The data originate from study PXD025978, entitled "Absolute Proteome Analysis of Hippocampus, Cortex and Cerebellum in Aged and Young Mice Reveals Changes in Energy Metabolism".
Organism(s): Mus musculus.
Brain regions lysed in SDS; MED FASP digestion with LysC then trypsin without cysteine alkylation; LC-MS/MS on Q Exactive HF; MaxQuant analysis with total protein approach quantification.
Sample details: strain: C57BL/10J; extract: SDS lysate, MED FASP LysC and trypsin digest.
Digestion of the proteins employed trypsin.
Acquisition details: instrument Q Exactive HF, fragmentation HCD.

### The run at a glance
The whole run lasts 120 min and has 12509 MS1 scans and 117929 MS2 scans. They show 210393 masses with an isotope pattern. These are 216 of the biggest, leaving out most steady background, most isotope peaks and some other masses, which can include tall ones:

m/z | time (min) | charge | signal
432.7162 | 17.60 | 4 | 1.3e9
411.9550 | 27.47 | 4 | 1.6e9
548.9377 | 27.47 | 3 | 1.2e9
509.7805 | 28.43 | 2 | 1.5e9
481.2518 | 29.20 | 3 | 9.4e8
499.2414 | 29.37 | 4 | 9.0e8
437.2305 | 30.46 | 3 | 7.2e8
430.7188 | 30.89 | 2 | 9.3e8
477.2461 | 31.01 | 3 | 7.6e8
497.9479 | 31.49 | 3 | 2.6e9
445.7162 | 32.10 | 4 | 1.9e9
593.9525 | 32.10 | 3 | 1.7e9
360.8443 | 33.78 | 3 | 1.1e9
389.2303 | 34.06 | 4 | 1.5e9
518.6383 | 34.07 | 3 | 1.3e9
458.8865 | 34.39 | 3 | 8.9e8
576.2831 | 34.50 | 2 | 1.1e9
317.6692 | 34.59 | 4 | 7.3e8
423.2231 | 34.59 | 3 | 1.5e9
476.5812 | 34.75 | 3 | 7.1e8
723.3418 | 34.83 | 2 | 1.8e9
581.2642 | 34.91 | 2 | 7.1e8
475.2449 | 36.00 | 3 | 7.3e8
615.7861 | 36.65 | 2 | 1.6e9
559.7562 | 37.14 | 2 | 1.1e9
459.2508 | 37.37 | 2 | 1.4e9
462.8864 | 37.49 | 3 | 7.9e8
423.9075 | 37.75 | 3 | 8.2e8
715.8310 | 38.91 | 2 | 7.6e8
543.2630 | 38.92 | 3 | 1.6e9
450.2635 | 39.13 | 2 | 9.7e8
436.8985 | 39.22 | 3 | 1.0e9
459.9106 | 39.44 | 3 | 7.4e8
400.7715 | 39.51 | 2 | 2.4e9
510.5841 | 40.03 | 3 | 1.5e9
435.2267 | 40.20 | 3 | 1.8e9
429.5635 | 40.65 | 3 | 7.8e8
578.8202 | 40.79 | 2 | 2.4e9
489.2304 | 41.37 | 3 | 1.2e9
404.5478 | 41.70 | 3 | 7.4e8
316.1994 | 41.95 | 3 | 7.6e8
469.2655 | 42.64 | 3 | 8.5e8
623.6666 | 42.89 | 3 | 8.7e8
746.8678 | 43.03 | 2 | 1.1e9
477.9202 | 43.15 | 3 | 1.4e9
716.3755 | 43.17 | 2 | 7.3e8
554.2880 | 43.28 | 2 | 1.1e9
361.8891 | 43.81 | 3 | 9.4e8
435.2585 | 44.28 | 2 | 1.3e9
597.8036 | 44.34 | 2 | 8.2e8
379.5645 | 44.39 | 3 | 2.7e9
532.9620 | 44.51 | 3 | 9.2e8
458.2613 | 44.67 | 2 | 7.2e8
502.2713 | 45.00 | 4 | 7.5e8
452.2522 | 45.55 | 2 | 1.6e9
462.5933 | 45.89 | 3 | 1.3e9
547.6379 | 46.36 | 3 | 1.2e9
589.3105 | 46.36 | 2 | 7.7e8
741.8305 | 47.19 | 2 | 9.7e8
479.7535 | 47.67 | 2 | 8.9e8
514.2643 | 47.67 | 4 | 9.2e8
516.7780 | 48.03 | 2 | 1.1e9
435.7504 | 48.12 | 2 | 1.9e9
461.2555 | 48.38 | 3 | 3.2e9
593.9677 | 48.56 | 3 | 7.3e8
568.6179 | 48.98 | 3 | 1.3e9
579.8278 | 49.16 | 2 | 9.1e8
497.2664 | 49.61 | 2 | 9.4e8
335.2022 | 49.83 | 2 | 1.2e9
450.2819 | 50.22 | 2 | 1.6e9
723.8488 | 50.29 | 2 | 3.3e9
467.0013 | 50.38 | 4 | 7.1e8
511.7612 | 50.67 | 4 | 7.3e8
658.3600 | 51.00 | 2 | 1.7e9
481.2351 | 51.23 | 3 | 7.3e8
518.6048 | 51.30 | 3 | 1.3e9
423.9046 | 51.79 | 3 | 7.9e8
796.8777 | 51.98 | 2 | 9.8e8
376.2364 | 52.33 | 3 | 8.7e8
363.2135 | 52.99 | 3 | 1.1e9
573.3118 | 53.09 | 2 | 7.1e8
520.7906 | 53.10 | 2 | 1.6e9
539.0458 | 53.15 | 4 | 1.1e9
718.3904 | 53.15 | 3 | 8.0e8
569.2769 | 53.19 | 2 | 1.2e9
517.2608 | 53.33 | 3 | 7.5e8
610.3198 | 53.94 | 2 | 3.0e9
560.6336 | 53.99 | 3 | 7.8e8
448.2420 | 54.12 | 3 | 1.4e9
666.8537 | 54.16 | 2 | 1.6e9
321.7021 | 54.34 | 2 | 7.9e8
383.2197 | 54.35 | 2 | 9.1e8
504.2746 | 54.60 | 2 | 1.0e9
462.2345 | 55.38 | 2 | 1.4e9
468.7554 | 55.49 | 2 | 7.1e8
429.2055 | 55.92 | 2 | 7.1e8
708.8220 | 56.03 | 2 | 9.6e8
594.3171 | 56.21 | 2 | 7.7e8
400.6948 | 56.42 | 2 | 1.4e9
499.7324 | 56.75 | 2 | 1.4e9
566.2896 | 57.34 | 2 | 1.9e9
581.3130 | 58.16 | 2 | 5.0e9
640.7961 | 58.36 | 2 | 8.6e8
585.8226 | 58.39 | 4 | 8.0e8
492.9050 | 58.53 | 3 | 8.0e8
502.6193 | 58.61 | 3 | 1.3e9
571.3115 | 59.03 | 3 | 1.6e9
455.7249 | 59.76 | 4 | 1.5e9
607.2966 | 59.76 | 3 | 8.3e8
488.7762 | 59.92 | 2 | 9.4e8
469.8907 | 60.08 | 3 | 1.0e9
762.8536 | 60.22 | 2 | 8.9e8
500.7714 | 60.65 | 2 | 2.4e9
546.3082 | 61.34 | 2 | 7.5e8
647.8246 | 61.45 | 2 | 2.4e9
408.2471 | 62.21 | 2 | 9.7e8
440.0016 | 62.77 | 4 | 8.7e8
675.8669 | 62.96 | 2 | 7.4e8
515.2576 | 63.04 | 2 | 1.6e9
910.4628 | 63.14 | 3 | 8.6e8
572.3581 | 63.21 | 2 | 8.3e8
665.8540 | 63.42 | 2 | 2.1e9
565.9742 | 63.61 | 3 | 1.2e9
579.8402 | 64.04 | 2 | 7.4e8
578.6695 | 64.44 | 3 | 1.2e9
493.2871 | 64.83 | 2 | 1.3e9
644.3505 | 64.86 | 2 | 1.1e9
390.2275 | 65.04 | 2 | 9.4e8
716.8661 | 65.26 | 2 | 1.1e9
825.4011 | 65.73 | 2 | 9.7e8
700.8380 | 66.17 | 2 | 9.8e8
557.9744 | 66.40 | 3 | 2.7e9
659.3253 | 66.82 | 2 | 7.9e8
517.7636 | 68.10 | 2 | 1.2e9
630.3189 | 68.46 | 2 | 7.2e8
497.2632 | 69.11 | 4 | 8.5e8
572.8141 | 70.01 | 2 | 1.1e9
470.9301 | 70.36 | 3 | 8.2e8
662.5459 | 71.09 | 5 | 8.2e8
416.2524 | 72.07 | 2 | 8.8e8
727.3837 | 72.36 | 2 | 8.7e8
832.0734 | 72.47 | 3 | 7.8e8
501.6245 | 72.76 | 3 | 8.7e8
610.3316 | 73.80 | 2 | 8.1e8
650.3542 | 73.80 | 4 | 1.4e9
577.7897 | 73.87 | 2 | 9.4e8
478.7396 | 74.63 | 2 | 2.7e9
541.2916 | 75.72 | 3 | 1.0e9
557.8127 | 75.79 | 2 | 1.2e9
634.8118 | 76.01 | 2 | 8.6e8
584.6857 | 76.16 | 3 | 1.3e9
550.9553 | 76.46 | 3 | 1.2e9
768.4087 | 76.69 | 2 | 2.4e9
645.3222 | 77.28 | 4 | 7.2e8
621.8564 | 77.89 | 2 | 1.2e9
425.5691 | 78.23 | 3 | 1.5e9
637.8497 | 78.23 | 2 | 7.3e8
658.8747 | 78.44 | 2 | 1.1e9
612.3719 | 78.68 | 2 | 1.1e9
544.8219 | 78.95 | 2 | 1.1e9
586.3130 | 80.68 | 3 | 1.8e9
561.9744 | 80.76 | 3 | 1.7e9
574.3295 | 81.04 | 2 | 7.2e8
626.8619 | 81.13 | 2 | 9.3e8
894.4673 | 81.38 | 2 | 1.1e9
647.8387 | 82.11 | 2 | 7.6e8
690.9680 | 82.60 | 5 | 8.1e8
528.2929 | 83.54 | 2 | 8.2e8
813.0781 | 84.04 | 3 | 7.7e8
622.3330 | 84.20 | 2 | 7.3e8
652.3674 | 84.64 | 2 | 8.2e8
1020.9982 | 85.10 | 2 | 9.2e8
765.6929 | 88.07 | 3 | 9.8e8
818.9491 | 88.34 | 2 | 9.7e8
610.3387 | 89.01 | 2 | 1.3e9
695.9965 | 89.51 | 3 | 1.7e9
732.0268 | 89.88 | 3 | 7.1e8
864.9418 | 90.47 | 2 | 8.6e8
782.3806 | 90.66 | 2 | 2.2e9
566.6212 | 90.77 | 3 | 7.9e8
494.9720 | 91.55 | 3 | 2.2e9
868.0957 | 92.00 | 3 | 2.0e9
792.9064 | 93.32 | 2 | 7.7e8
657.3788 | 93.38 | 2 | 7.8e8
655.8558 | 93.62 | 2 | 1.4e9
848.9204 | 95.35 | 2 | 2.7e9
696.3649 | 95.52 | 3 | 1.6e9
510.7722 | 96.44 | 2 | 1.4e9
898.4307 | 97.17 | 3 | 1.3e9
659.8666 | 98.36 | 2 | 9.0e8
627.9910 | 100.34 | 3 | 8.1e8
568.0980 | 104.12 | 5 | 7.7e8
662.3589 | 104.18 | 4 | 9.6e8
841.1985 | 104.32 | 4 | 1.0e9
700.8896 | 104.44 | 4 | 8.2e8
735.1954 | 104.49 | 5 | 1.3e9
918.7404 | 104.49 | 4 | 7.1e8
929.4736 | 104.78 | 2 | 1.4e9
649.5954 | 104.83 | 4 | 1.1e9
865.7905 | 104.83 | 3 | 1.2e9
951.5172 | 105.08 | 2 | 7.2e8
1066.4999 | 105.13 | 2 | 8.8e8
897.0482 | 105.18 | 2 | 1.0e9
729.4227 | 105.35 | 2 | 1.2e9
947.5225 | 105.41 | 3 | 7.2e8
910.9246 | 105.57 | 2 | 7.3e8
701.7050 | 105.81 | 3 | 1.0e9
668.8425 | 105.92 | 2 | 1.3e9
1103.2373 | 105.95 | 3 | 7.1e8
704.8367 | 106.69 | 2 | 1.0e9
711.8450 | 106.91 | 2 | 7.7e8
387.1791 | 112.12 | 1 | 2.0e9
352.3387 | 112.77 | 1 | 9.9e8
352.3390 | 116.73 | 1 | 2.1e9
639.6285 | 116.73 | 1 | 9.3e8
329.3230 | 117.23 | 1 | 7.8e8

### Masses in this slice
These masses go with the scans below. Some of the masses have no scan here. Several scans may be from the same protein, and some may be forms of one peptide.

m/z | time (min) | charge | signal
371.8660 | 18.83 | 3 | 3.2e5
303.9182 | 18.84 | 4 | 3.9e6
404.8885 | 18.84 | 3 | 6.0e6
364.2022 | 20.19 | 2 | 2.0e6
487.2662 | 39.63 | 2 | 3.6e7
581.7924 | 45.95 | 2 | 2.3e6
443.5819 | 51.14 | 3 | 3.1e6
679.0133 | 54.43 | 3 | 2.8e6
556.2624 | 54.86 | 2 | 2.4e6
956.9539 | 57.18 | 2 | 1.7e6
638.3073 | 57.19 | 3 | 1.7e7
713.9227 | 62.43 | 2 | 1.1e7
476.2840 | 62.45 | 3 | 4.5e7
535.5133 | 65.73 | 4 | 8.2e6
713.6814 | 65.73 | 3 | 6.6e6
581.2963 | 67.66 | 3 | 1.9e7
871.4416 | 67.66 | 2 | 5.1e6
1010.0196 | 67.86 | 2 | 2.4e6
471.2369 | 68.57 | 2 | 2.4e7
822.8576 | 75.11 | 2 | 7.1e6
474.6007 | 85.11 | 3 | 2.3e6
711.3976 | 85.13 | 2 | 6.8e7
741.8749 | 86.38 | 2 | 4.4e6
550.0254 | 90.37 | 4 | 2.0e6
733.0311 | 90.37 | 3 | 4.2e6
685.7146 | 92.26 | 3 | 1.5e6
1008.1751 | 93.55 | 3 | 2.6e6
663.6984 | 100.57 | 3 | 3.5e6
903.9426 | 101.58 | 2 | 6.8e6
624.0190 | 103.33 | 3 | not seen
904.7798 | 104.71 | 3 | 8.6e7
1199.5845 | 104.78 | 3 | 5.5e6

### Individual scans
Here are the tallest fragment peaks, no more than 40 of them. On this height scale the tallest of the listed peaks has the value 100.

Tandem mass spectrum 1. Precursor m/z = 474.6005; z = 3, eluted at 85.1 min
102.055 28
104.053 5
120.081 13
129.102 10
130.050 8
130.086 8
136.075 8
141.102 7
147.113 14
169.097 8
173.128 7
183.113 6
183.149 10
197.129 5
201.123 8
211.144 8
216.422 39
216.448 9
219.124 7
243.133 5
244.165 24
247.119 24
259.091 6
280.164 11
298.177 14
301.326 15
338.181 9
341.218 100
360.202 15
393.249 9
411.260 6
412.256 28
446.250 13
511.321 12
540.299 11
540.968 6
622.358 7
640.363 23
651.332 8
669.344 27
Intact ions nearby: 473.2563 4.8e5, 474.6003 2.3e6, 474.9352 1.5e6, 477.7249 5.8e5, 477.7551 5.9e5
Possible sequences:
1. PLSIEEIEVAPPK 99%
From: Alcohol dehydrogenase class-3 (Adh5, P28474)
Matched peaks:
- Imm-E, 102.055
- y1-H2O, 129.102
- y1-NH3, 130.086
- int. AP-CO, 141.102
- y1, 147.113
- int. AP, 169.097
- int. LS-CO, 173.128
- int. LS-H2O, 183.113
- a2, 183.149
- int. LS, 201.123
- b2, 211.144
- int. IE, 243.133
- y2, 244.165
- int. EE, 259.091
- b3-H2O, 280.164
- b3, 298.177
- y3, 341.218
- b4-H2O, 393.249
- b4, 411.260
- y4, 412.256
- y5, 511.321
- b5, 540.299
- y6-H2O, 622.358
- y6, 640.363
- b6-H2O, 651.332
- b6, 669.344

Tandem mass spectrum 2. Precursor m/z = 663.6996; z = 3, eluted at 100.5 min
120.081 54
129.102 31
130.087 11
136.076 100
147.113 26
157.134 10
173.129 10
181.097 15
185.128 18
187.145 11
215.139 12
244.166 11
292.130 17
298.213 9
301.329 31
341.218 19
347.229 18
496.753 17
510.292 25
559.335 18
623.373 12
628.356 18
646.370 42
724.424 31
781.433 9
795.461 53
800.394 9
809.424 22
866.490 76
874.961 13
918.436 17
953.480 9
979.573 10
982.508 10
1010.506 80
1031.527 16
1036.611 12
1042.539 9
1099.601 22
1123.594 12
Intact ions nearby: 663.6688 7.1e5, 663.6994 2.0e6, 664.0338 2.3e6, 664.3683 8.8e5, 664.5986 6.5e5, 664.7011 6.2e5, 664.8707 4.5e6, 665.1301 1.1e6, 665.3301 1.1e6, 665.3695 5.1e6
Possible sequences:
1. RVGVFSYGSGLAATLYSLK 99%
From: Hydroxymethylglutaryl-CoA synthase, cytoplasmic (Hmgcs1, Q8JZK9)
Matched peaks:
- b2-NH3^2+, 120.081
- y1-H2O, 129.102
- y1-NH3, 130.087
- Imm-Y, 136.076
- y1, 147.113
- int. LA-CO, 157.134
- int. LA, 185.128
- int. TL-CO, 187.145
- int. TL, 215.139
- y3, 347.229
- b10-H2O^2+, 496.753
- y4, 510.292
- b5, 559.335
- y5, 623.373
- b6-H2O, 628.356
- b6, 646.370
- y6, 724.424
- a7, 781.433
- y7, 795.461
- b7, 809.424
- y8, 866.490
- b9, 953.480
- y9, 979.573
- a10, 982.508
- b10, 1010.506
- y10, 1036.611
- b11, 1123.594

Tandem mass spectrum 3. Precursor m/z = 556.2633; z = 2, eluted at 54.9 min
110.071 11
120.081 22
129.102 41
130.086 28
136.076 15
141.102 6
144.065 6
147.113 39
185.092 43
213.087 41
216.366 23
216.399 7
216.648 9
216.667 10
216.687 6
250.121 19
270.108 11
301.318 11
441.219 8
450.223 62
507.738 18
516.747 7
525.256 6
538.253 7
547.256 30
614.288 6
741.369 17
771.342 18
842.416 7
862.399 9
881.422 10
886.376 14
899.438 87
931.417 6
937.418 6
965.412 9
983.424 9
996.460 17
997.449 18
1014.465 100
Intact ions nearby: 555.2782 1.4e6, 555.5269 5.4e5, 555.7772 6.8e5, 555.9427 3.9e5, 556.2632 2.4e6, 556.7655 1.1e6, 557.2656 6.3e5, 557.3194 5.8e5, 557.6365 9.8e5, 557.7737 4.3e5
Possible sequences:
1. PDGTSRFTCK 99%
From: Alcohol dehydrogenase class-3 (Adh5, P28474)
Matched peaks:
- Imm-F, 120.081
- y1-H2O, 129.102
- y1-NH3, 130.086
- y1, 147.113
- a2, 185.092
- b2, 213.087
- y2, 250.121
- b3, 270.108
- y8-H2O^2+, 441.219
- y8^2+, 450.223
- y9^2+, 507.738
- p-H2O^2+, 547.256
- b6, 614.288
- y6, 741.369
- y7, 842.416
- b8, 862.399
- y8-H2O, 881.422
- y8, 899.438
- a9, 937.418
- b9, 965.412
- y9-H2O, 996.460
- y9, 1014.465

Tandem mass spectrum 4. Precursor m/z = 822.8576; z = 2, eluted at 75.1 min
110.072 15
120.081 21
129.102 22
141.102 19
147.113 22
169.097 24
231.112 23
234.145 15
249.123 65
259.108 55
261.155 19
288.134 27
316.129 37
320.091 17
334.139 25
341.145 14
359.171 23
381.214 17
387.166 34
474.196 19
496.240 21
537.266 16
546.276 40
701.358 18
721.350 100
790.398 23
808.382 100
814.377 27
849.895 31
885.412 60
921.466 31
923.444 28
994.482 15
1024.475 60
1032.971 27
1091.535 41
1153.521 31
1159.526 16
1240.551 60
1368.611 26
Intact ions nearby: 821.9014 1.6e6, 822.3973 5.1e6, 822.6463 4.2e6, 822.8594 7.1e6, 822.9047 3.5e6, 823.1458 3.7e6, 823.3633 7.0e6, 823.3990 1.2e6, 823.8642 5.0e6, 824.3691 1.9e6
Possible sequences:
1. EFGASECISPQDFSK 90%
From: Alcohol dehydrogenase class-3 (Adh5, P28474)
Matched peaks:
- Imm-F, 120.081
- y1-H2O, 129.102
- y1, 147.113
- y2, 234.145
- a2, 249.123
- b2-H2O, 259.108
- b3-H2O, 316.129
- int. SEC, 320.091
- b3, 334.139
- int. PQD, 341.145
- y3, 381.214
- b4-H2O, 387.166
- b5-H2O, 474.196
- y4, 496.240
- y6, 721.350
- y7, 808.382
- y8, 921.466
- y9, 1024.475
- y10, 1153.521
- y11, 1240.551
- y13, 1368.611

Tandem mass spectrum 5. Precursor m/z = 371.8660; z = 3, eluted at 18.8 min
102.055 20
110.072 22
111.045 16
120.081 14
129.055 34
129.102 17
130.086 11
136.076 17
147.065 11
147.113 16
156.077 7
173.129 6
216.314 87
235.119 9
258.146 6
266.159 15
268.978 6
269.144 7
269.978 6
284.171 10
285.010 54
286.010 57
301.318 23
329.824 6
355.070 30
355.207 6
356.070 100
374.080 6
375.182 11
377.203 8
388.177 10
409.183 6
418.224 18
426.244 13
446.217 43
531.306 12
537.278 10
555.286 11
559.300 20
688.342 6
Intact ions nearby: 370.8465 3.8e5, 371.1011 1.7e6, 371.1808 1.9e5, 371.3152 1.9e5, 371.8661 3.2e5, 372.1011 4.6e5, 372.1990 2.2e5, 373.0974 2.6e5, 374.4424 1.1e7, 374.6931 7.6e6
Possible sequences:
1. MRSALEAAHK 99%
From: Alcohol dehydrogenase class-3 (Adh5, P28474)
Matched peaks:
- Imm-E, 102.055
- Imm-H, 110.072
- y1-H2O, 129.102
- y1-NH3, 130.086
- y1, 147.113
- y2-H2O, 266.159
- y5-H2O^2+, 269.144
- y2, 284.171
- y3, 355.207
- b3, 375.182
- int. EAAH, 409.183
- a4, 418.224
- y4, 426.244
- b4, 446.217
- a5, 531.306
- y5-H2O, 537.278
- y5, 555.286
- b5, 559.300
- b6, 688.342

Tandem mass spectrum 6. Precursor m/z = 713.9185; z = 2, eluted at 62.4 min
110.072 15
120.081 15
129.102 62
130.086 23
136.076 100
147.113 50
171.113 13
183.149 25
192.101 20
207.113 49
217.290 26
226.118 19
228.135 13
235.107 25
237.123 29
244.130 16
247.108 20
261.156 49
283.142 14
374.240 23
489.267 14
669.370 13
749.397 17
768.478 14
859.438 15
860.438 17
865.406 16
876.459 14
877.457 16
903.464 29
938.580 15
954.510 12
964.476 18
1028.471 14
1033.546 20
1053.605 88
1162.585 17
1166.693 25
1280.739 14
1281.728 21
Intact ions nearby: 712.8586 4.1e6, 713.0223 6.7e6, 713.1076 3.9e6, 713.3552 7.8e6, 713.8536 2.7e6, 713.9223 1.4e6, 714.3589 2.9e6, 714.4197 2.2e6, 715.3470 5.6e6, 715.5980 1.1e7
Possible sequences:
1. VAGASRIIGIDINK 90%
From: Alcohol dehydrogenase class-3 (Adh5, P28474)
Matched peaks:
- y1-H2O, 129.102
- y1-NH3, 130.086
- y1, 147.113
- b2, 171.113
- b3, 228.135
- y2-NH3, 244.130
- y2, 261.156
- y3, 374.240
- y4, 489.267
- b8, 768.478
- b10, 938.580
- b11, 1053.605
- b12, 1166.693
- b13, 1280.739

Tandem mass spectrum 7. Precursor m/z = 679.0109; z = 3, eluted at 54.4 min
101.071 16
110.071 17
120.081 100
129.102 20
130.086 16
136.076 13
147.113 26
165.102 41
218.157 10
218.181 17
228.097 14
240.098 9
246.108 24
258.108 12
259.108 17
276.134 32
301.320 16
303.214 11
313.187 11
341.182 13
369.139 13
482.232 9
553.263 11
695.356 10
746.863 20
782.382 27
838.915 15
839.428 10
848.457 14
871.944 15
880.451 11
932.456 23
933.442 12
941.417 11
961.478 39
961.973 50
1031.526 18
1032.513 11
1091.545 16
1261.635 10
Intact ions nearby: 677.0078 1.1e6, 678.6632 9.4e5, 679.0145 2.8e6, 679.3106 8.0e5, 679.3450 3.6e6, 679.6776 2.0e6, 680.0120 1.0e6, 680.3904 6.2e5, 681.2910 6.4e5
Possible sequences:
1. FQQEQLAVQDEM(ox)VRVAK 90%
From: MICOS complex subunit Mic25 (Chchd6, Q91VN4)
Matched peaks:
- Imm-Q, 101.071
- Imm-F, 120.081
- y1-H2O, 129.102
- y1-NH3, 130.086
- y1, 147.113
- b2-NH3, 259.108
- b2, 276.134
- int. QLA, 313.187
- y7, 848.457
- y15-NH3^2+, 871.944
- y15^2+, 880.451
- y9, 1091.545
- y11, 1261.635

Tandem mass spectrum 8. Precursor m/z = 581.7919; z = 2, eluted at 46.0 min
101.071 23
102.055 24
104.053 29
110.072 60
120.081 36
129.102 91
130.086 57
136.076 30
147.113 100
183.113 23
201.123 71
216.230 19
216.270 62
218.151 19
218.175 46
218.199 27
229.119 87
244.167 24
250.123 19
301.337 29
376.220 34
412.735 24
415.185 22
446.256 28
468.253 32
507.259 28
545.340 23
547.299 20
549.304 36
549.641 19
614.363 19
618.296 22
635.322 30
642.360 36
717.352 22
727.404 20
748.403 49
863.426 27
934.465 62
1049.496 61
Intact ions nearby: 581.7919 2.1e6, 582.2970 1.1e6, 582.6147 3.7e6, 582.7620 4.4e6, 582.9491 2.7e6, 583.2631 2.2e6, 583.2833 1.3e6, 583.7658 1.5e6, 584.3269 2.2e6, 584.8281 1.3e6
Possible sequences:
1. IDADIQMTQK 99%
From: Rab-like protein 2A (Rabl2, E9Q9D5)
Matched peaks:
- Imm-Q, 101.071
- Imm-M, 104.053
- y1-H2O, 129.102
- y1-NH3, 130.086
- y1, 147.113
- a2, 201.123
- b2, 229.119
- y3, 376.220
- b4, 415.185
- y4, 507.259
- y5-NH3, 618.296
- y5, 635.322
- y6, 748.403
- y7, 863.426
- y8, 934.465
- y9, 1049.496

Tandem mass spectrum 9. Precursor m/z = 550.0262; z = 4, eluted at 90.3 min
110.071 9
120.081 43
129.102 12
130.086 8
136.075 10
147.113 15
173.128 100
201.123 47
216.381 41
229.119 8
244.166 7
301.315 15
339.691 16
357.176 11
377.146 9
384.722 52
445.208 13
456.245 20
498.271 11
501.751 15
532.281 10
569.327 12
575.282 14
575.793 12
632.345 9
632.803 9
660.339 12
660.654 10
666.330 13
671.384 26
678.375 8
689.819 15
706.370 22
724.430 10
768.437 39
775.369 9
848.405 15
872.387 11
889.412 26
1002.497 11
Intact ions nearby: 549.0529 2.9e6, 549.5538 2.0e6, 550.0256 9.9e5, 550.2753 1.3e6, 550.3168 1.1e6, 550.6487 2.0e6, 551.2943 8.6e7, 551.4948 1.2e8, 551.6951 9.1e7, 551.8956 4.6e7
Possible sequences:
1. SLARMFLNDFLNDQNRDK 99%
From: Hydroxymethylglutaryl-CoA synthase, cytoplasmic (Hmgcs1, Q8JZK9)
Matched peaks:
- Imm-F, 120.081
- y1-H2O, 129.102
- y1-NH3, 130.086
- y1, 147.113
- a2, 173.128
- b2, 201.123
- a3, 244.166
- int. NDF, 377.146
- y7^2+, 445.208
- y8^2+, 501.751
- y4, 532.281
- y9^2+, 575.282
- y10^2+, 632.803
- y5, 660.339
- y16^3+, 666.330
- a6, 678.375
- y11^2+, 689.819
- b6, 706.370
- y6, 775.369
- y7-NH3, 872.387
- y7, 889.412
- y8, 1002.497

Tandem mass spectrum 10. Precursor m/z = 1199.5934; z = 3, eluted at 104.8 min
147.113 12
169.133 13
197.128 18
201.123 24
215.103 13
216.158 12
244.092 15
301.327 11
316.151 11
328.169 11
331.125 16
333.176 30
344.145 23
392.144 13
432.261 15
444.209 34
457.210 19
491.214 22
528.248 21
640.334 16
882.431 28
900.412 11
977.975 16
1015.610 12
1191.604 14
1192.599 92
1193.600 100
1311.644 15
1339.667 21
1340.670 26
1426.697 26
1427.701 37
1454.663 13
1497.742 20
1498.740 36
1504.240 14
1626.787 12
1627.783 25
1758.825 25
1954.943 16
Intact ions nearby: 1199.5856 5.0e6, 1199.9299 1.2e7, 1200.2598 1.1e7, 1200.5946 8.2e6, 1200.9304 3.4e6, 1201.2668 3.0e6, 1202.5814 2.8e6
Possible sequences:
1. VDEFVTGNLSFDQINQAFDLMHSGDSIRTVLK 60%
2. other 40%
From: Alcohol dehydrogenase class-3 (Adh5, P28474), if the peptide is right
Matched peaks:
- y1, 147.113
- b2, 215.103
- a3, 316.151
- b3, 344.145
- int. DEF, 392.144
- b4, 491.214
- p-H2O^3+, 1193.600
- y23^2+, 1311.644
- y27^2+, 1504.240

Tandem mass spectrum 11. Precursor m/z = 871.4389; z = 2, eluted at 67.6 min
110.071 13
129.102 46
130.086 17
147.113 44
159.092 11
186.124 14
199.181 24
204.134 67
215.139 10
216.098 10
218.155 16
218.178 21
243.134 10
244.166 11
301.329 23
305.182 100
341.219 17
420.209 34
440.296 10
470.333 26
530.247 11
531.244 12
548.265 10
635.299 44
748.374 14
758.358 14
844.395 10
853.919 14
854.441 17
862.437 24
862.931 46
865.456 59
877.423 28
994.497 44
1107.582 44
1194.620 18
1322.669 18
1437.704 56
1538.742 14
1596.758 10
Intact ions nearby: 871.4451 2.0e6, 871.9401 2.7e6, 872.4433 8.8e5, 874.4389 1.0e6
Possible sequences:
1. LIGRYFDEISQDTGK 99%
From: Eukaryotic peptide chain release factor subunit 1 (Etf1, Q8BWY3)
Matched peaks:
- y1-H2O, 129.102
- y1-NH3, 130.086
- y1, 147.113
- y2-H2O, 186.124
- a2, 199.181
- y2, 204.134
- int. EI-CO, 215.139
- int. SQ, 216.098
- int. EI, 243.134
- y3, 305.182
- y4, 420.209
- b4, 440.296
- y5-NH3, 531.244
- y5, 548.265
- y6, 635.299
- y7, 748.374
- y13^2+, 758.358
- p-H2O^2+, 862.437
- p-NH3^2+, 862.931
- b7, 865.456
- y8, 877.423
- b8, 994.497
- b9, 1107.582
- b10, 1194.620
- b11, 1322.669
- b12, 1437.704
- b13, 1538.742

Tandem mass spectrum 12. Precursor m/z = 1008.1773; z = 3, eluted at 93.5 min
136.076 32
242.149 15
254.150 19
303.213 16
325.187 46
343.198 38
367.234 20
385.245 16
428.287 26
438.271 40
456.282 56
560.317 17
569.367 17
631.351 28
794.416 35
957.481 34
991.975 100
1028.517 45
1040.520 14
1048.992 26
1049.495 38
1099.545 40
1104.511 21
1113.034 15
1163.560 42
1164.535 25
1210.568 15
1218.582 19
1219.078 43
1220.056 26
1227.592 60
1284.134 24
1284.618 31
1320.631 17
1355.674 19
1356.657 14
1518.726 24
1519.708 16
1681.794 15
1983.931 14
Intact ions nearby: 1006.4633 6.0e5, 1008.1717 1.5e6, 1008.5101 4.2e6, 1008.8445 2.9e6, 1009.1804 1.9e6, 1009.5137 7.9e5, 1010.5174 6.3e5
Possible sequences:
1. LGLTAIQTQNPGFYYQQAAYYAQERK 99%
From: Trafficking protein particle complex subunit 11 (Trappc11, B2RXC1)
Matched peaks:
- Imm-Y, 136.076
- int. IQ, 242.149
- y2, 303.213
- int. IQT-H2O, 325.187
- int. IQT, 343.198
- b4-H2O, 367.234
- b4, 385.245
- a5, 428.287
- b5-H2O, 438.271
- b5, 456.282
- y4, 560.317
- b6, 569.367
- y5, 631.351
- y6, 794.416
- y7, 957.481
- y16^2+, 991.975
- y8, 1028.517
- y17^2+, 1048.992
- y17^2+ M+1, 1049.495
- y9, 1099.545
- y18-NH3^2+, 1104.511
- y18^2+, 1113.034
- y19^2+, 1163.560
- y10-NH3, 1210.568
- y20-H2O^2+, 1218.582
- y20-NH3^2+, 1219.078
- y21^2+, 1284.134
- y11, 1355.674
- y12, 1518.726
- y13, 1681.794

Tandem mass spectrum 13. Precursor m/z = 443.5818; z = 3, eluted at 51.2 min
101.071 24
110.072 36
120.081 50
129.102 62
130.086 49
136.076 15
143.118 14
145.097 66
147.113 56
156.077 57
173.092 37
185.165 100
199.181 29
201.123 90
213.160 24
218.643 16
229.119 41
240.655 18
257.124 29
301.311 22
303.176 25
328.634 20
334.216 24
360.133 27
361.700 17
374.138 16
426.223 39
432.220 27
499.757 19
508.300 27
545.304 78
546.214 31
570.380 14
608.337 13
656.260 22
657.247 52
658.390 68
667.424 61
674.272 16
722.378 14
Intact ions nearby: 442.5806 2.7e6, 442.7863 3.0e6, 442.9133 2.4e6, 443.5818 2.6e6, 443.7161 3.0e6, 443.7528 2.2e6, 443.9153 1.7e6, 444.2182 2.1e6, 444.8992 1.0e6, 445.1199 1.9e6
Possible sequences:
1. TRIHVDEFALK 99%
From: Phospholipid-transporting ATPase IF (Atp11b, Q6DFW5)
Matched peaks:
- Imm-H, 110.072
- Imm-F, 120.081
- y1-H2O, 129.102
- y1-NH3, 130.086
- y1, 147.113
- b6^2+, 361.700
- b7^2+, 426.223
- b8^2+, 499.757
- b4, 508.300
- y6, 722.378

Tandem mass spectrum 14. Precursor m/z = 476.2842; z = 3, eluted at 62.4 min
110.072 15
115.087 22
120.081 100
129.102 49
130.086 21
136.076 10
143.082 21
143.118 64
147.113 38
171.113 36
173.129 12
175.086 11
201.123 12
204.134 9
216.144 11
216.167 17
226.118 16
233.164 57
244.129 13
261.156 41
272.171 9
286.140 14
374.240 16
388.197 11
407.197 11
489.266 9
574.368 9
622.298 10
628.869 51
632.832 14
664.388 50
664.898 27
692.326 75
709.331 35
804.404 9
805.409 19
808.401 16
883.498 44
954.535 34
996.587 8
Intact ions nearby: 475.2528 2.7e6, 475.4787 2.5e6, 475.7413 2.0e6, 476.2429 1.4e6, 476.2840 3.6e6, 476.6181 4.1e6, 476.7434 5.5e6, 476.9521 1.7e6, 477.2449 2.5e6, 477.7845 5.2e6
The same neutral mass as scan 6, at another charge and at about the same time. Recurring here: scan 6's b2, y1, y2, y3 and y4.
Possible sequences:
1. VAGASRIIGIDINK 90%
From: Alcohol dehydrogenase class-3 (Adh5, P28474)
Matched peaks:
- y1-H2O, 129.102
- y1-NH3, 130.086
- a2, 143.118
- y1, 147.113
- b2, 171.113
- y2-NH3, 244.129
- y2, 261.156
- int. GID, 286.140
- y3, 374.240
- y4, 489.266
- y12^2+, 628.869
- y13^2+, 664.388

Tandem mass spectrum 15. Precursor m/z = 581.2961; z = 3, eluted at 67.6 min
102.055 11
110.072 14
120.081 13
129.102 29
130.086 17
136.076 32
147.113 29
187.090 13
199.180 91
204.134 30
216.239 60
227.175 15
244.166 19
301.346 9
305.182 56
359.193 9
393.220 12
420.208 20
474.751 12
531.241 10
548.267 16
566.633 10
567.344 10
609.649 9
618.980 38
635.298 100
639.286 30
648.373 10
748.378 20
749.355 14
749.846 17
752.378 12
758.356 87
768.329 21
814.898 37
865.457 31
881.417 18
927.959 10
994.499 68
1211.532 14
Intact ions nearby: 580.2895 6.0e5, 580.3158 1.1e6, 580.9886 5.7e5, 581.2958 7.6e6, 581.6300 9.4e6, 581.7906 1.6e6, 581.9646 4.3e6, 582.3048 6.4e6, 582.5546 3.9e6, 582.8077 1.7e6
Same neutral mass as scan 11, at another charge and at about the same time. Shared peaks include scan 11's y1, y2, y3, y4, y5, y6, y7 and y13^2+.
Possible sequences:
1. LIGRYFDEISQDTGK 99%
From: Eukaryotic peptide chain release factor subunit 1 (Etf1, Q8BWY3)
Matched peaks:
- Imm-E, 102.055
- Imm-F, 120.081
- y1-H2O, 129.102
- y1-NH3, 130.086
- Imm-Y, 136.076
- y1, 147.113
- a2, 199.180
- y2, 204.134
- b2, 227.175
- y3, 305.182
- y4, 420.208
- y5-NH3, 531.241
- y5, 548.267
- y6, 635.298
- y7, 748.378
- y13-H2O^2+, 749.355
- y13-NH3^2+, 749.846
- y13^2+, 758.356
- y14^2+, 814.898
- b7, 865.457
- b8, 994.499

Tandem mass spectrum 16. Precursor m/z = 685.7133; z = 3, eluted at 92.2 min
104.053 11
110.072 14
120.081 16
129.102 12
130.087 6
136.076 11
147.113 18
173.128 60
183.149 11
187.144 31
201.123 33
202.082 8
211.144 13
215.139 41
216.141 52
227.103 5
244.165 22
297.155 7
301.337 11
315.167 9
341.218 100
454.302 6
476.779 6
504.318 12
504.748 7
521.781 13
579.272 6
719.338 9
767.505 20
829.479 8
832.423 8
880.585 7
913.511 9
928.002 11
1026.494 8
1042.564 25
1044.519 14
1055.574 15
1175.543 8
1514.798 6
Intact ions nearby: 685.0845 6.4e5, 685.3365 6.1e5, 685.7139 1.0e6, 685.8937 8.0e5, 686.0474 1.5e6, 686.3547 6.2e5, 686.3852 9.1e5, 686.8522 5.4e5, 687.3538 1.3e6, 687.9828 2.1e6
Possible sequences:
1. SLEAARGNGTSMISLIIPPK 90%
From: Eukaryotic peptide chain release factor subunit 1 (Etf1, Q8BWY3)
Matched peaks:
- Imm-M, 104.053
- y1-H2O, 129.102
- y1-NH3, 130.087
- y1, 147.113
- a2, 173.128
- int. IP-CO, 183.149
- b2, 201.123
- int. IP, 211.144
- y2, 244.165
- y3, 341.218
- y4, 454.302
- b12-H2O^2+, 579.272
- y7, 767.505
- y8, 880.585
- y18^2+, 928.002
- b11-H2O, 1026.494
- b12, 1175.543
Likely also present: NSIPEPIDPLFK (2+), giving b2 202.082, b3 315.167, y4 504.318, y7 829.479, y9 1055.574

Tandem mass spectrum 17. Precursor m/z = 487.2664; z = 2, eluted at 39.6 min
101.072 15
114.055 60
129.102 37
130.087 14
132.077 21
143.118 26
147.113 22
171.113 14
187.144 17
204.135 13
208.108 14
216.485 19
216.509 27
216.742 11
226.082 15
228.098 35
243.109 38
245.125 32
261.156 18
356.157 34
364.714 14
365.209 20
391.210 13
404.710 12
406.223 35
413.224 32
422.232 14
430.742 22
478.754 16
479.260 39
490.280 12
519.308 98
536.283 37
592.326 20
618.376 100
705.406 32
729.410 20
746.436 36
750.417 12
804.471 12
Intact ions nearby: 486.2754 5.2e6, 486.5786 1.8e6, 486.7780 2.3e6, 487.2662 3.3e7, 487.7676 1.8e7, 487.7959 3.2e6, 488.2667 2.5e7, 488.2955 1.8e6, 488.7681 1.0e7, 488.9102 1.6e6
Possible sequences:
1. (ac)-ANQVIRCK 99%
From: Alcohol dehydrogenase class-3 (Adh5, P28474)
Matched peaks:
- Imm-Q, 101.072
- b1, 114.055
- y1-H2O, 129.102
- y1-NH3, 130.087
- y1, 147.113
- b2, 228.098
- int. NQ, 243.109
- b3, 356.157
- y6-NH3^2+, 365.209
- y3, 406.223
- y7-NH3^2+, 422.232
- y7^2+, 430.742
- p-NH3^2+, 478.754
- y4, 519.308
- y5, 618.376
- y6-NH3, 729.410
- y6, 746.436

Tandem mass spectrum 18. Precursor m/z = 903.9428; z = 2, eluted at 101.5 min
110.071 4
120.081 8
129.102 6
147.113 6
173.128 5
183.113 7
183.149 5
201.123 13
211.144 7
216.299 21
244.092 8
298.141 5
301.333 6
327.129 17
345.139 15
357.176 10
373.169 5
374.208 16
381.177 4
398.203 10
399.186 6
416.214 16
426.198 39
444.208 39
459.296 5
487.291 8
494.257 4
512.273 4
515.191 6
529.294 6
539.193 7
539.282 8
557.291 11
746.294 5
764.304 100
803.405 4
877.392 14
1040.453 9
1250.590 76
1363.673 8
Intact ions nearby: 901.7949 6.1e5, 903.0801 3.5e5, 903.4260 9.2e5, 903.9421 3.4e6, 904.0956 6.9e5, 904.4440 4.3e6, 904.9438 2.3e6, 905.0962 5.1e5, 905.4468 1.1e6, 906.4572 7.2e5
Possible sequences:
1. AGDTVIPLYIPQCGECK 99%
From: Alcohol dehydrogenase class-3 (Adh5, P28474)
Matched peaks:
- y1-H2O, 129.102
- y1, 147.113
- int. TV-CO, 173.128
- int. TV-H2O, 183.113
- int. IP-CO, 183.149
- int. TV, 201.123
- int. IP, 211.144
- b3, 244.092
- b4-H2O, 327.129
- b4, 345.139
- int. GDTV, 373.169
- int. PLY, 374.208
- a5, 416.214
- b5-H2O, 426.198
- b5, 444.208
- int. IPLY, 487.291
- int. PQCGE, 515.191
- a6, 529.294
- y5, 539.193
- b6-H2O, 539.282
- b6, 557.291
- y7-H2O, 746.294
- y7, 764.304
- y8, 877.392
- y9, 1040.453
- y11, 1250.590
- y12, 1363.673

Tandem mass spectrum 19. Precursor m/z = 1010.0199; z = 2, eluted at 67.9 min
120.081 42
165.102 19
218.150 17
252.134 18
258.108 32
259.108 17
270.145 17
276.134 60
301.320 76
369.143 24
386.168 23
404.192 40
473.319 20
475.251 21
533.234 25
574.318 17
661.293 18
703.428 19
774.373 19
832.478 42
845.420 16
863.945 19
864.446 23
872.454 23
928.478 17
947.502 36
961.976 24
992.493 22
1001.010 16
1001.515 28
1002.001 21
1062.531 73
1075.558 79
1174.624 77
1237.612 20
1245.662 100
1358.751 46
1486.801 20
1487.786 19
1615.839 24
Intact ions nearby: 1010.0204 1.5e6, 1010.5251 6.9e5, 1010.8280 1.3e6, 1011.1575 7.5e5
Against scan 7, the neutral mass is about 15.99 Da lighter. The peaks in common include scan 7's b2. Moved by the same mass, divided by the ion's charge: that scan's y7 to 832.478, y9 to 1075.558, y11 to 1245.662, y15^2+ to 872.454.
Possible sequences:
1. FQQEQLAVQDEMVRVAK 99%
From: MICOS complex subunit Mic25 (Chchd6, Q91VN4)
Matched peaks:
- Imm-F, 120.081
- y2, 218.150
- int. QE, 258.108
- b2-NH3, 259.108
- b2, 276.134
- int. QQE, 386.168
- b3, 404.192
- y4, 473.319
- b4, 533.234
- b5, 661.293
- y6, 703.428
- b6, 774.373
- y7, 832.478
- b7, 845.420
- y15-NH3^2+, 863.945
- y15-NH3^2+ M+1, 864.446
- y15^2+, 872.454
- y8, 947.502
- p-H2O^2+, 1001.010
- p-NH3^2+, 1001.515
- y9, 1075.558
- y10, 1174.624
- y11, 1245.662
- y12, 1358.751
- y13, 1486.801
- y14, 1615.839
Likely also present: NFSVGRQTTAPATMSTAASGTTM(ox)GLVEQAK (3+), giving y4 475.251, y5 574.318, b10 1062.531, y12 1237.612

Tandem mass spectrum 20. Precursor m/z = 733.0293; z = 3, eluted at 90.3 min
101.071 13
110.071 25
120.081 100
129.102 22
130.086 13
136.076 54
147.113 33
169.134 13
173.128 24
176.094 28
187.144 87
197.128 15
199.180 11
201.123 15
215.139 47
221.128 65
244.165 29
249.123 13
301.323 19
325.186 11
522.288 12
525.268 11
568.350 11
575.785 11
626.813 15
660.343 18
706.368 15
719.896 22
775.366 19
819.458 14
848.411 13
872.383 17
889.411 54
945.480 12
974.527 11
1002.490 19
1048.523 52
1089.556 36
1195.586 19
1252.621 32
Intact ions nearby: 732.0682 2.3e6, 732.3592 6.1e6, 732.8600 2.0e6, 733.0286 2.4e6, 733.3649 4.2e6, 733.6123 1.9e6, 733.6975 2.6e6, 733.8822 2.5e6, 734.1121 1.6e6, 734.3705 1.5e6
Same neutral mass as scan 9, at another charge and at about the same time. Recurring here: that scan's b2, b6, y1, y5, y6, y7 and y8.
Possible sequences:
1. SLARMFLNDFLNDQNRDK 99%
From: Hydroxymethylglutaryl-CoA synthase, cytoplasmic (Hmgcs1, Q8JZK9)
Matched peaks:
- Imm-Q, 101.071
- Imm-F, 120.081
- y1-H2O, 129.102
- y1-NH3, 130.086
- y1, 147.113
- a2, 173.128
- b2, 201.123
- a3, 244.165
- y5, 660.343
- b6, 706.368
- y6, 775.366
- b7, 819.458
- y7-NH3, 872.383
- y7, 889.411
- y8, 1002.490
- b9, 1048.523
- b10, 1195.586

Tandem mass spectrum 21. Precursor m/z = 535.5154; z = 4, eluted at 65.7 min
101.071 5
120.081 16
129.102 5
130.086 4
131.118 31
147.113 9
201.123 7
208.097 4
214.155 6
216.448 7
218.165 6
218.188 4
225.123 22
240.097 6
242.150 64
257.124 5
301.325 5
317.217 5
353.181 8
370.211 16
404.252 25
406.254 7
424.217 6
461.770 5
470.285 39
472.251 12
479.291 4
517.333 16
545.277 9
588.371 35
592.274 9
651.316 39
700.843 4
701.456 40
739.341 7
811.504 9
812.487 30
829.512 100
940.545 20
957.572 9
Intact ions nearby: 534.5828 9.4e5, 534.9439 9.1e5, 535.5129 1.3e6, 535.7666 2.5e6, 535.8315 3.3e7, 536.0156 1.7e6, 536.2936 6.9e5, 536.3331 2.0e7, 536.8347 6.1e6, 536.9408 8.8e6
Possible sequences:
1. SRLDSRTCVAPDVFAENMK 90%
From: Hydroxymethylglutaryl-CoA synthase, cytoplasmic (Hmgcs1, Q8JZK9)
Matched peaks:
- Imm-F, 120.081
- y1-H2O, 129.102
- y1-NH3, 130.086
- y1, 147.113
- b4, 472.251
- b10^2+, 545.277
- y5, 592.274
- b12^2+, 651.316
- b13^2+, 700.843
- y6, 739.341
Likely also present: IQQLAISGLK (2+), giving b2 242.150, y3 317.217, b3 370.211, y4 404.252, y5 517.333, y6 588.371, y7 701.456, y8 829.512, y9 957.572

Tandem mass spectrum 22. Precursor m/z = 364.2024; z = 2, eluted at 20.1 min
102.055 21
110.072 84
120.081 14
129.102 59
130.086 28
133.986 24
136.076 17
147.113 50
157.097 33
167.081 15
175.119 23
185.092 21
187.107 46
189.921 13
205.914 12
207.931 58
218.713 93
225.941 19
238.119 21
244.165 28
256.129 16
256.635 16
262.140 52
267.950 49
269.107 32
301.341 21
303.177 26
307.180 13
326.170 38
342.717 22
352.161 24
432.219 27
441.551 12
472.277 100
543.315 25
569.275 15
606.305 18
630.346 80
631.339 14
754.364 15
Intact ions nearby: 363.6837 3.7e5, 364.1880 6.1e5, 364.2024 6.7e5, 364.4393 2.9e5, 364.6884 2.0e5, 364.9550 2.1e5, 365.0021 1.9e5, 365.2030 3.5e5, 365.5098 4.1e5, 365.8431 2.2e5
Possible sequences:
1. PSAPLDK 99%
From: Alcohol dehydrogenase class-3 (Adh5, P28474)
Matched peaks:
- y1-H2O, 129.102
- y1-NH3, 130.086
- y1, 147.113
- a2, 157.097
- b2-H2O, 167.081
- b2, 185.092
- b3-H2O, 238.119
- b3, 256.129
- y2, 262.140
- int. PLD, 326.170
- y4, 472.277
- y5, 543.315
- y6, 630.346

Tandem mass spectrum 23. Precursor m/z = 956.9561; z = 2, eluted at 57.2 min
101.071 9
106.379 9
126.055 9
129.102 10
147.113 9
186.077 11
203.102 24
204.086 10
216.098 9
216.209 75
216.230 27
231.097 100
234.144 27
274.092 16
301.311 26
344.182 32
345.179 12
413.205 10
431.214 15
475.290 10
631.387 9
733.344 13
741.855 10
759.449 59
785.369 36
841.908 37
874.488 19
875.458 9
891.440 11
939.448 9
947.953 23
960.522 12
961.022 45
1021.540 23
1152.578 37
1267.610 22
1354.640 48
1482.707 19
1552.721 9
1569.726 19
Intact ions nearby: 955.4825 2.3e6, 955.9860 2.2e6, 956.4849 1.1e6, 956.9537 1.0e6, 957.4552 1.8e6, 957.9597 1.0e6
Possible sequences:
1. TELSQSDMFDQRLQSK 99%
From: Eukaryotic peptide chain release factor subunit 1 (Etf1, Q8BWY3)
Matched peaks:
- Imm-Q, 101.071
- y1-H2O, 129.102
- y1, 147.113
- a2, 203.102
- int. SQ, 216.098
- b2, 231.097
- y2, 234.144
- b3, 344.182
- y3-NH3, 345.179
- b4-H2O, 413.205
- b4, 431.214
- y4, 475.290
- y5, 631.387
- y12-NH3^2+, 733.344
- y12^2+, 741.855
- y6, 759.449
- y13^2+, 785.369
- y14^2+, 841.908
- p-H2O^2+, 947.953
- y8, 1021.540
- y9, 1152.578
- y10, 1267.610
- y11, 1354.640
- y12, 1482.707
- y13-NH3, 1552.721
- y13, 1569.726

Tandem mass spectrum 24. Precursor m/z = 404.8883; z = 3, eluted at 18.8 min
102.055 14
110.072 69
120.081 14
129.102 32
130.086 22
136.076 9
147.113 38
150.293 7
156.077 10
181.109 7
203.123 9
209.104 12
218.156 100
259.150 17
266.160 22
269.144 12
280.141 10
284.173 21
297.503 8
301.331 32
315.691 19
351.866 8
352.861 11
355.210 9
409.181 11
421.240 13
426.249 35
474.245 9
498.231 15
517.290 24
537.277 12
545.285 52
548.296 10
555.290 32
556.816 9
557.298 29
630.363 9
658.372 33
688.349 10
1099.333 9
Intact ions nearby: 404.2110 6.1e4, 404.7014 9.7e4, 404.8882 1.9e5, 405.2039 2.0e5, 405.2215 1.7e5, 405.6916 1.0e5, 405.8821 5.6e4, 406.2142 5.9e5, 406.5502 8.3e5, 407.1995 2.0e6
Relative to scan 5, the neutral mass is about 99.07 Da heavier. The two peak together, so the shorter may have broken off the longer in the ion source. Recurring here: that scan's y1, y2, y3, y4 and y5. Moved by the same mass: that scan's b3 to 474.245 (b4 here), b4 to 545.285 (b5 here), b5 to 658.372 (b6 here).
Possible sequences:
1. VMRSALEAAHK 99%
From: Alcohol dehydrogenase class-3 (Adh5, P28474)
Matched peaks:
- Imm-E, 102.055
- Imm-H, 110.072
- y1-H2O, 129.102
- y1-NH3, 130.086
- y1, 147.113
- int. AH-CO, 181.109
- a2, 203.123
- int. AH, 209.104
- y2-H2O, 266.160
- y5-H2O^2+, 269.144
- int. AAH, 280.141
- y2, 284.173
- y3, 355.210
- int. EAAH, 409.181
- y4, 426.249
- b4, 474.245
- a5, 517.290
- y5-H2O, 537.277
- b5, 545.285
- y10-H2O^2+, 548.296
- y5, 555.290
- y10^2+, 557.298
- b6, 658.372

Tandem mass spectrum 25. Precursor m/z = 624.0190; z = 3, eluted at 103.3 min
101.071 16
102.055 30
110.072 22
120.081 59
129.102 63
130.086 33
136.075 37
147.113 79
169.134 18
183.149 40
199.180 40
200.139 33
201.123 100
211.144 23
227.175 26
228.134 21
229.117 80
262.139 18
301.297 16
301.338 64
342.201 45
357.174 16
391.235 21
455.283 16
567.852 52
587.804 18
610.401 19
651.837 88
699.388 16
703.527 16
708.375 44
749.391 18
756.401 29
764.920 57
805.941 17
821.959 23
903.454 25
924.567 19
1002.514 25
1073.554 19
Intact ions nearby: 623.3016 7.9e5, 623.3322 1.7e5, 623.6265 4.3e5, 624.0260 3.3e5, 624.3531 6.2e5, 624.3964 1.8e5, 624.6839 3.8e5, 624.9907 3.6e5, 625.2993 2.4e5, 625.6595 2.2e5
Possible sequences:
1. DLILLGATAVEDRLQDK 90%
From: Phospholipid-transporting ATPase IF (Atp11b, Q6DFW5)
Matched peaks:
- Imm-Q, 101.071
- Imm-E, 102.055
- y1-H2O, 129.102
- y1-NH3, 130.086
- y1, 147.113
- int. LI-CO, 199.180
- a2, 201.123
- int. LI, 227.175
- b2, 229.117
- y2, 262.139
- b3, 342.201
- int. LQD, 357.174
- b4, 455.283
- y10^2+, 587.804
- y12^2+, 651.837
- y13^2+, 708.375
- y6-H2O, 756.401
- y14^2+, 764.920
- y7, 903.454
- y8, 1002.514
- y9, 1073.554

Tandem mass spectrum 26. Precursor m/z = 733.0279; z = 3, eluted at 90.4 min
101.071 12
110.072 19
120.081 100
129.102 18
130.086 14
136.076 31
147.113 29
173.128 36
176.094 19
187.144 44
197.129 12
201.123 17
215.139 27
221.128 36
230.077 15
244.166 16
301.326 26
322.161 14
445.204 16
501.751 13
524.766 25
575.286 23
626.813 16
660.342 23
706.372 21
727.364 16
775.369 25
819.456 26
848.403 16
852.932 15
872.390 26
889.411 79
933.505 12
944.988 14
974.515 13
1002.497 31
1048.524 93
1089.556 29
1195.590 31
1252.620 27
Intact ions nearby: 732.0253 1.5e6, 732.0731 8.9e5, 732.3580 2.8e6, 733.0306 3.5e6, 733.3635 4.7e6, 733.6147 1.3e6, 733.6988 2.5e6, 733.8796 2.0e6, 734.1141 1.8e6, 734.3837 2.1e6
Same precursor as scan 20 and at about the same time. The peaks in common include that scan's b7, b9, b10, y1, y5, y6, y7 and y8.
Possible sequences:
1. SLARMFLNDFLNDQNRDK 90%
From: Hydroxymethylglutaryl-CoA synthase, cytoplasmic (Hmgcs1, Q8JZK9)
Matched peaks:
- Imm-Q, 101.071
- Imm-F, 120.081
- y1-H2O, 129.102
- y1-NH3, 130.086
- y1, 147.113
- a2, 173.128
- b2, 201.123
- int. ND, 230.077
- a3, 244.166
- y5-NH3^2+, 322.161
- y8^2+, 501.751
- b9^2+, 524.766
- y9^2+, 575.286
- y5, 660.342
- b6, 706.372
- y6, 775.369
- b7, 819.456
- y7-NH3, 872.390
- y7, 889.411
- b8, 933.505
- y8, 1002.497
- b9, 1048.524
- b10, 1195.590

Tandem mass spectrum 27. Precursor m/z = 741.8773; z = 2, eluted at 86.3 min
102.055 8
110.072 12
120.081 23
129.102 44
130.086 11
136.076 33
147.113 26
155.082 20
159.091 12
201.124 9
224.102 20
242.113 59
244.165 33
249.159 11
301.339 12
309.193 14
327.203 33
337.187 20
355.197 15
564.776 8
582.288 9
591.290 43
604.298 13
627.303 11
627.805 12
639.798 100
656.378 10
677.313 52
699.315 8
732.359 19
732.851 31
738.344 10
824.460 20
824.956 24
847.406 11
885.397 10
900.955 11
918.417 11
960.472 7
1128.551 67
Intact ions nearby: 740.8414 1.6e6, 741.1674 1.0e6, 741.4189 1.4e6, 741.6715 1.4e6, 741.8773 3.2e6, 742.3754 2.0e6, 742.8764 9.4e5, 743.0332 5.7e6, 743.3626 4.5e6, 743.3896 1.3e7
Possible sequences:
1. PGSLPLNAEACWPK 99%
From: Hydroxymethylglutaryl-CoA synthase, cytoplasmic (Hmgcs1, Q8JZK9)
Matched peaks:
- Imm-E, 102.055
- y1-H2O, 129.102
- y1-NH3, 130.086
- y1, 147.113
- b2, 155.082
- Imm-W, 159.091
- b3-H2O, 224.102
- b3, 242.113
- y2, 244.165
- a4, 327.203
- b4-H2O, 337.187
- b4, 355.197
- y10^2+, 564.776
- y8, 918.417
- y10, 1128.551

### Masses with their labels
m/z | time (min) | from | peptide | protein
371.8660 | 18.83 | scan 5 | MRSALEAAHK | Adh5
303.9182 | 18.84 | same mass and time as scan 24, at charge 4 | VMRSALEAAHK | Adh5
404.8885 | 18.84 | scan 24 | VMRSALEAAHK | Adh5
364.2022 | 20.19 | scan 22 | PSAPLDK | Adh5
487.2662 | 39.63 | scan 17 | (ac)-ANQVIRCK | Adh5
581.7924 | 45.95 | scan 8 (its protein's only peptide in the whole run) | IDADIQMTQK | Rabl2 (rests on one peptide)
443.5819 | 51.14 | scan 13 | TRIHVDEFALK | Atp11b
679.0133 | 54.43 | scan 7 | FQQEQLAVQDEM(ox)VRVAK | Chchd6
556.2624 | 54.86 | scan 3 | PDGTSRFTCK | Adh5
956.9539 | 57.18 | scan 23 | TELSQSDMFDQRLQSK | Etf1
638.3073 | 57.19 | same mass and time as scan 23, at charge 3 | TELSQSDMFDQRLQSK | Etf1
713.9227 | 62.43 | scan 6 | VAGASRIIGIDINK | Adh5
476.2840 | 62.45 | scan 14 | VAGASRIIGIDINK | Adh5
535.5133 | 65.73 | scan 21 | SRLDSRTCVAPDVFAENMK | Hmgcs1
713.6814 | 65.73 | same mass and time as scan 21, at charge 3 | SRLDSRTCVAPDVFAENMK | Hmgcs1
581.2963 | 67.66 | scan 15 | LIGRYFDEISQDTGK | Etf1
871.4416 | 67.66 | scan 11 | LIGRYFDEISQDTGK | Etf1
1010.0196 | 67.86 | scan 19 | FQQEQLAVQDEMVRVAK | Chchd6
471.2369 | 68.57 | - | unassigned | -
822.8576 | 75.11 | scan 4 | EFGASECISPQDFSK | Adh5
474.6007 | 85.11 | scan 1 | PLSIEEIEVAPPK | Adh5
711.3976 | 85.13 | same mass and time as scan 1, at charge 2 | PLSIEEIEVAPPK | Adh5
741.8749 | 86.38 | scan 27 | PGSLPLNAEACWPK | Hmgcs1
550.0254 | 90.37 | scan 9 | SLARMFLNDFLNDQNRDK | Hmgcs1
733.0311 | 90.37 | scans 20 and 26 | SLARMFLNDFLNDQNRDK | Hmgcs1
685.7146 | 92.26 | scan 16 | SLEAARGNGTSMISLIIPPK | Etf1
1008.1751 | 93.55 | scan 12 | LGLTAIQTQNPGFYYQQAAYYAQERK | Trappc11
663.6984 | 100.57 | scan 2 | RVGVFSYGSGLAATLYSLK | Hmgcs1
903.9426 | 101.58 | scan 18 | AGDTVIPLYIPQCGECK | Adh5
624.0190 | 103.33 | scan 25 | DLILLGATAVEDRLQDK | Atp11b
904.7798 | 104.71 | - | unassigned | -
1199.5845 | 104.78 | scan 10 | VDEFVTGNLSFDQINQAFDLMHSGDSIRTVLK (uncertain) | Adh5, if the peptide is right

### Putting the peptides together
- Scans 1, 3, 4, 5, 6, 14, 17, 18, 22 and 24: 9 peptides of Alcohol dehydrogenase class-3 (Adh5, P28474). These scans cover residues 2-9, 19-31, 85-101, 124-133, 162-168, 213-226, 234-248 and 274-284 of its 374 residues. Scan 10 may belong here too.
- Scans 2, 9, 20, 21, 26 and 27: 4 peptides of Hydroxymethylglutaryl-CoA synthase, cytoplasmic (Hmgcs1, Q8JZK9). These scans cover residues 2-15, 274-291, 369-387 and 410-428 of its 520 residues.
- Scans 11, 15, 16 and 23: 3 peptides of Eukaryotic peptide chain release factor subunit 1 (Etf1, Q8BWY3). These scans cover residues 23-42, 234-249 and 286-300 of its 437 residues.
- Scans 13 and 25: 2 peptides of Phospholipid-transporting ATPase IF (Atp11b, Q6DFW5). These scans cover residues 612-622 and 670-686 of its 1175 residues.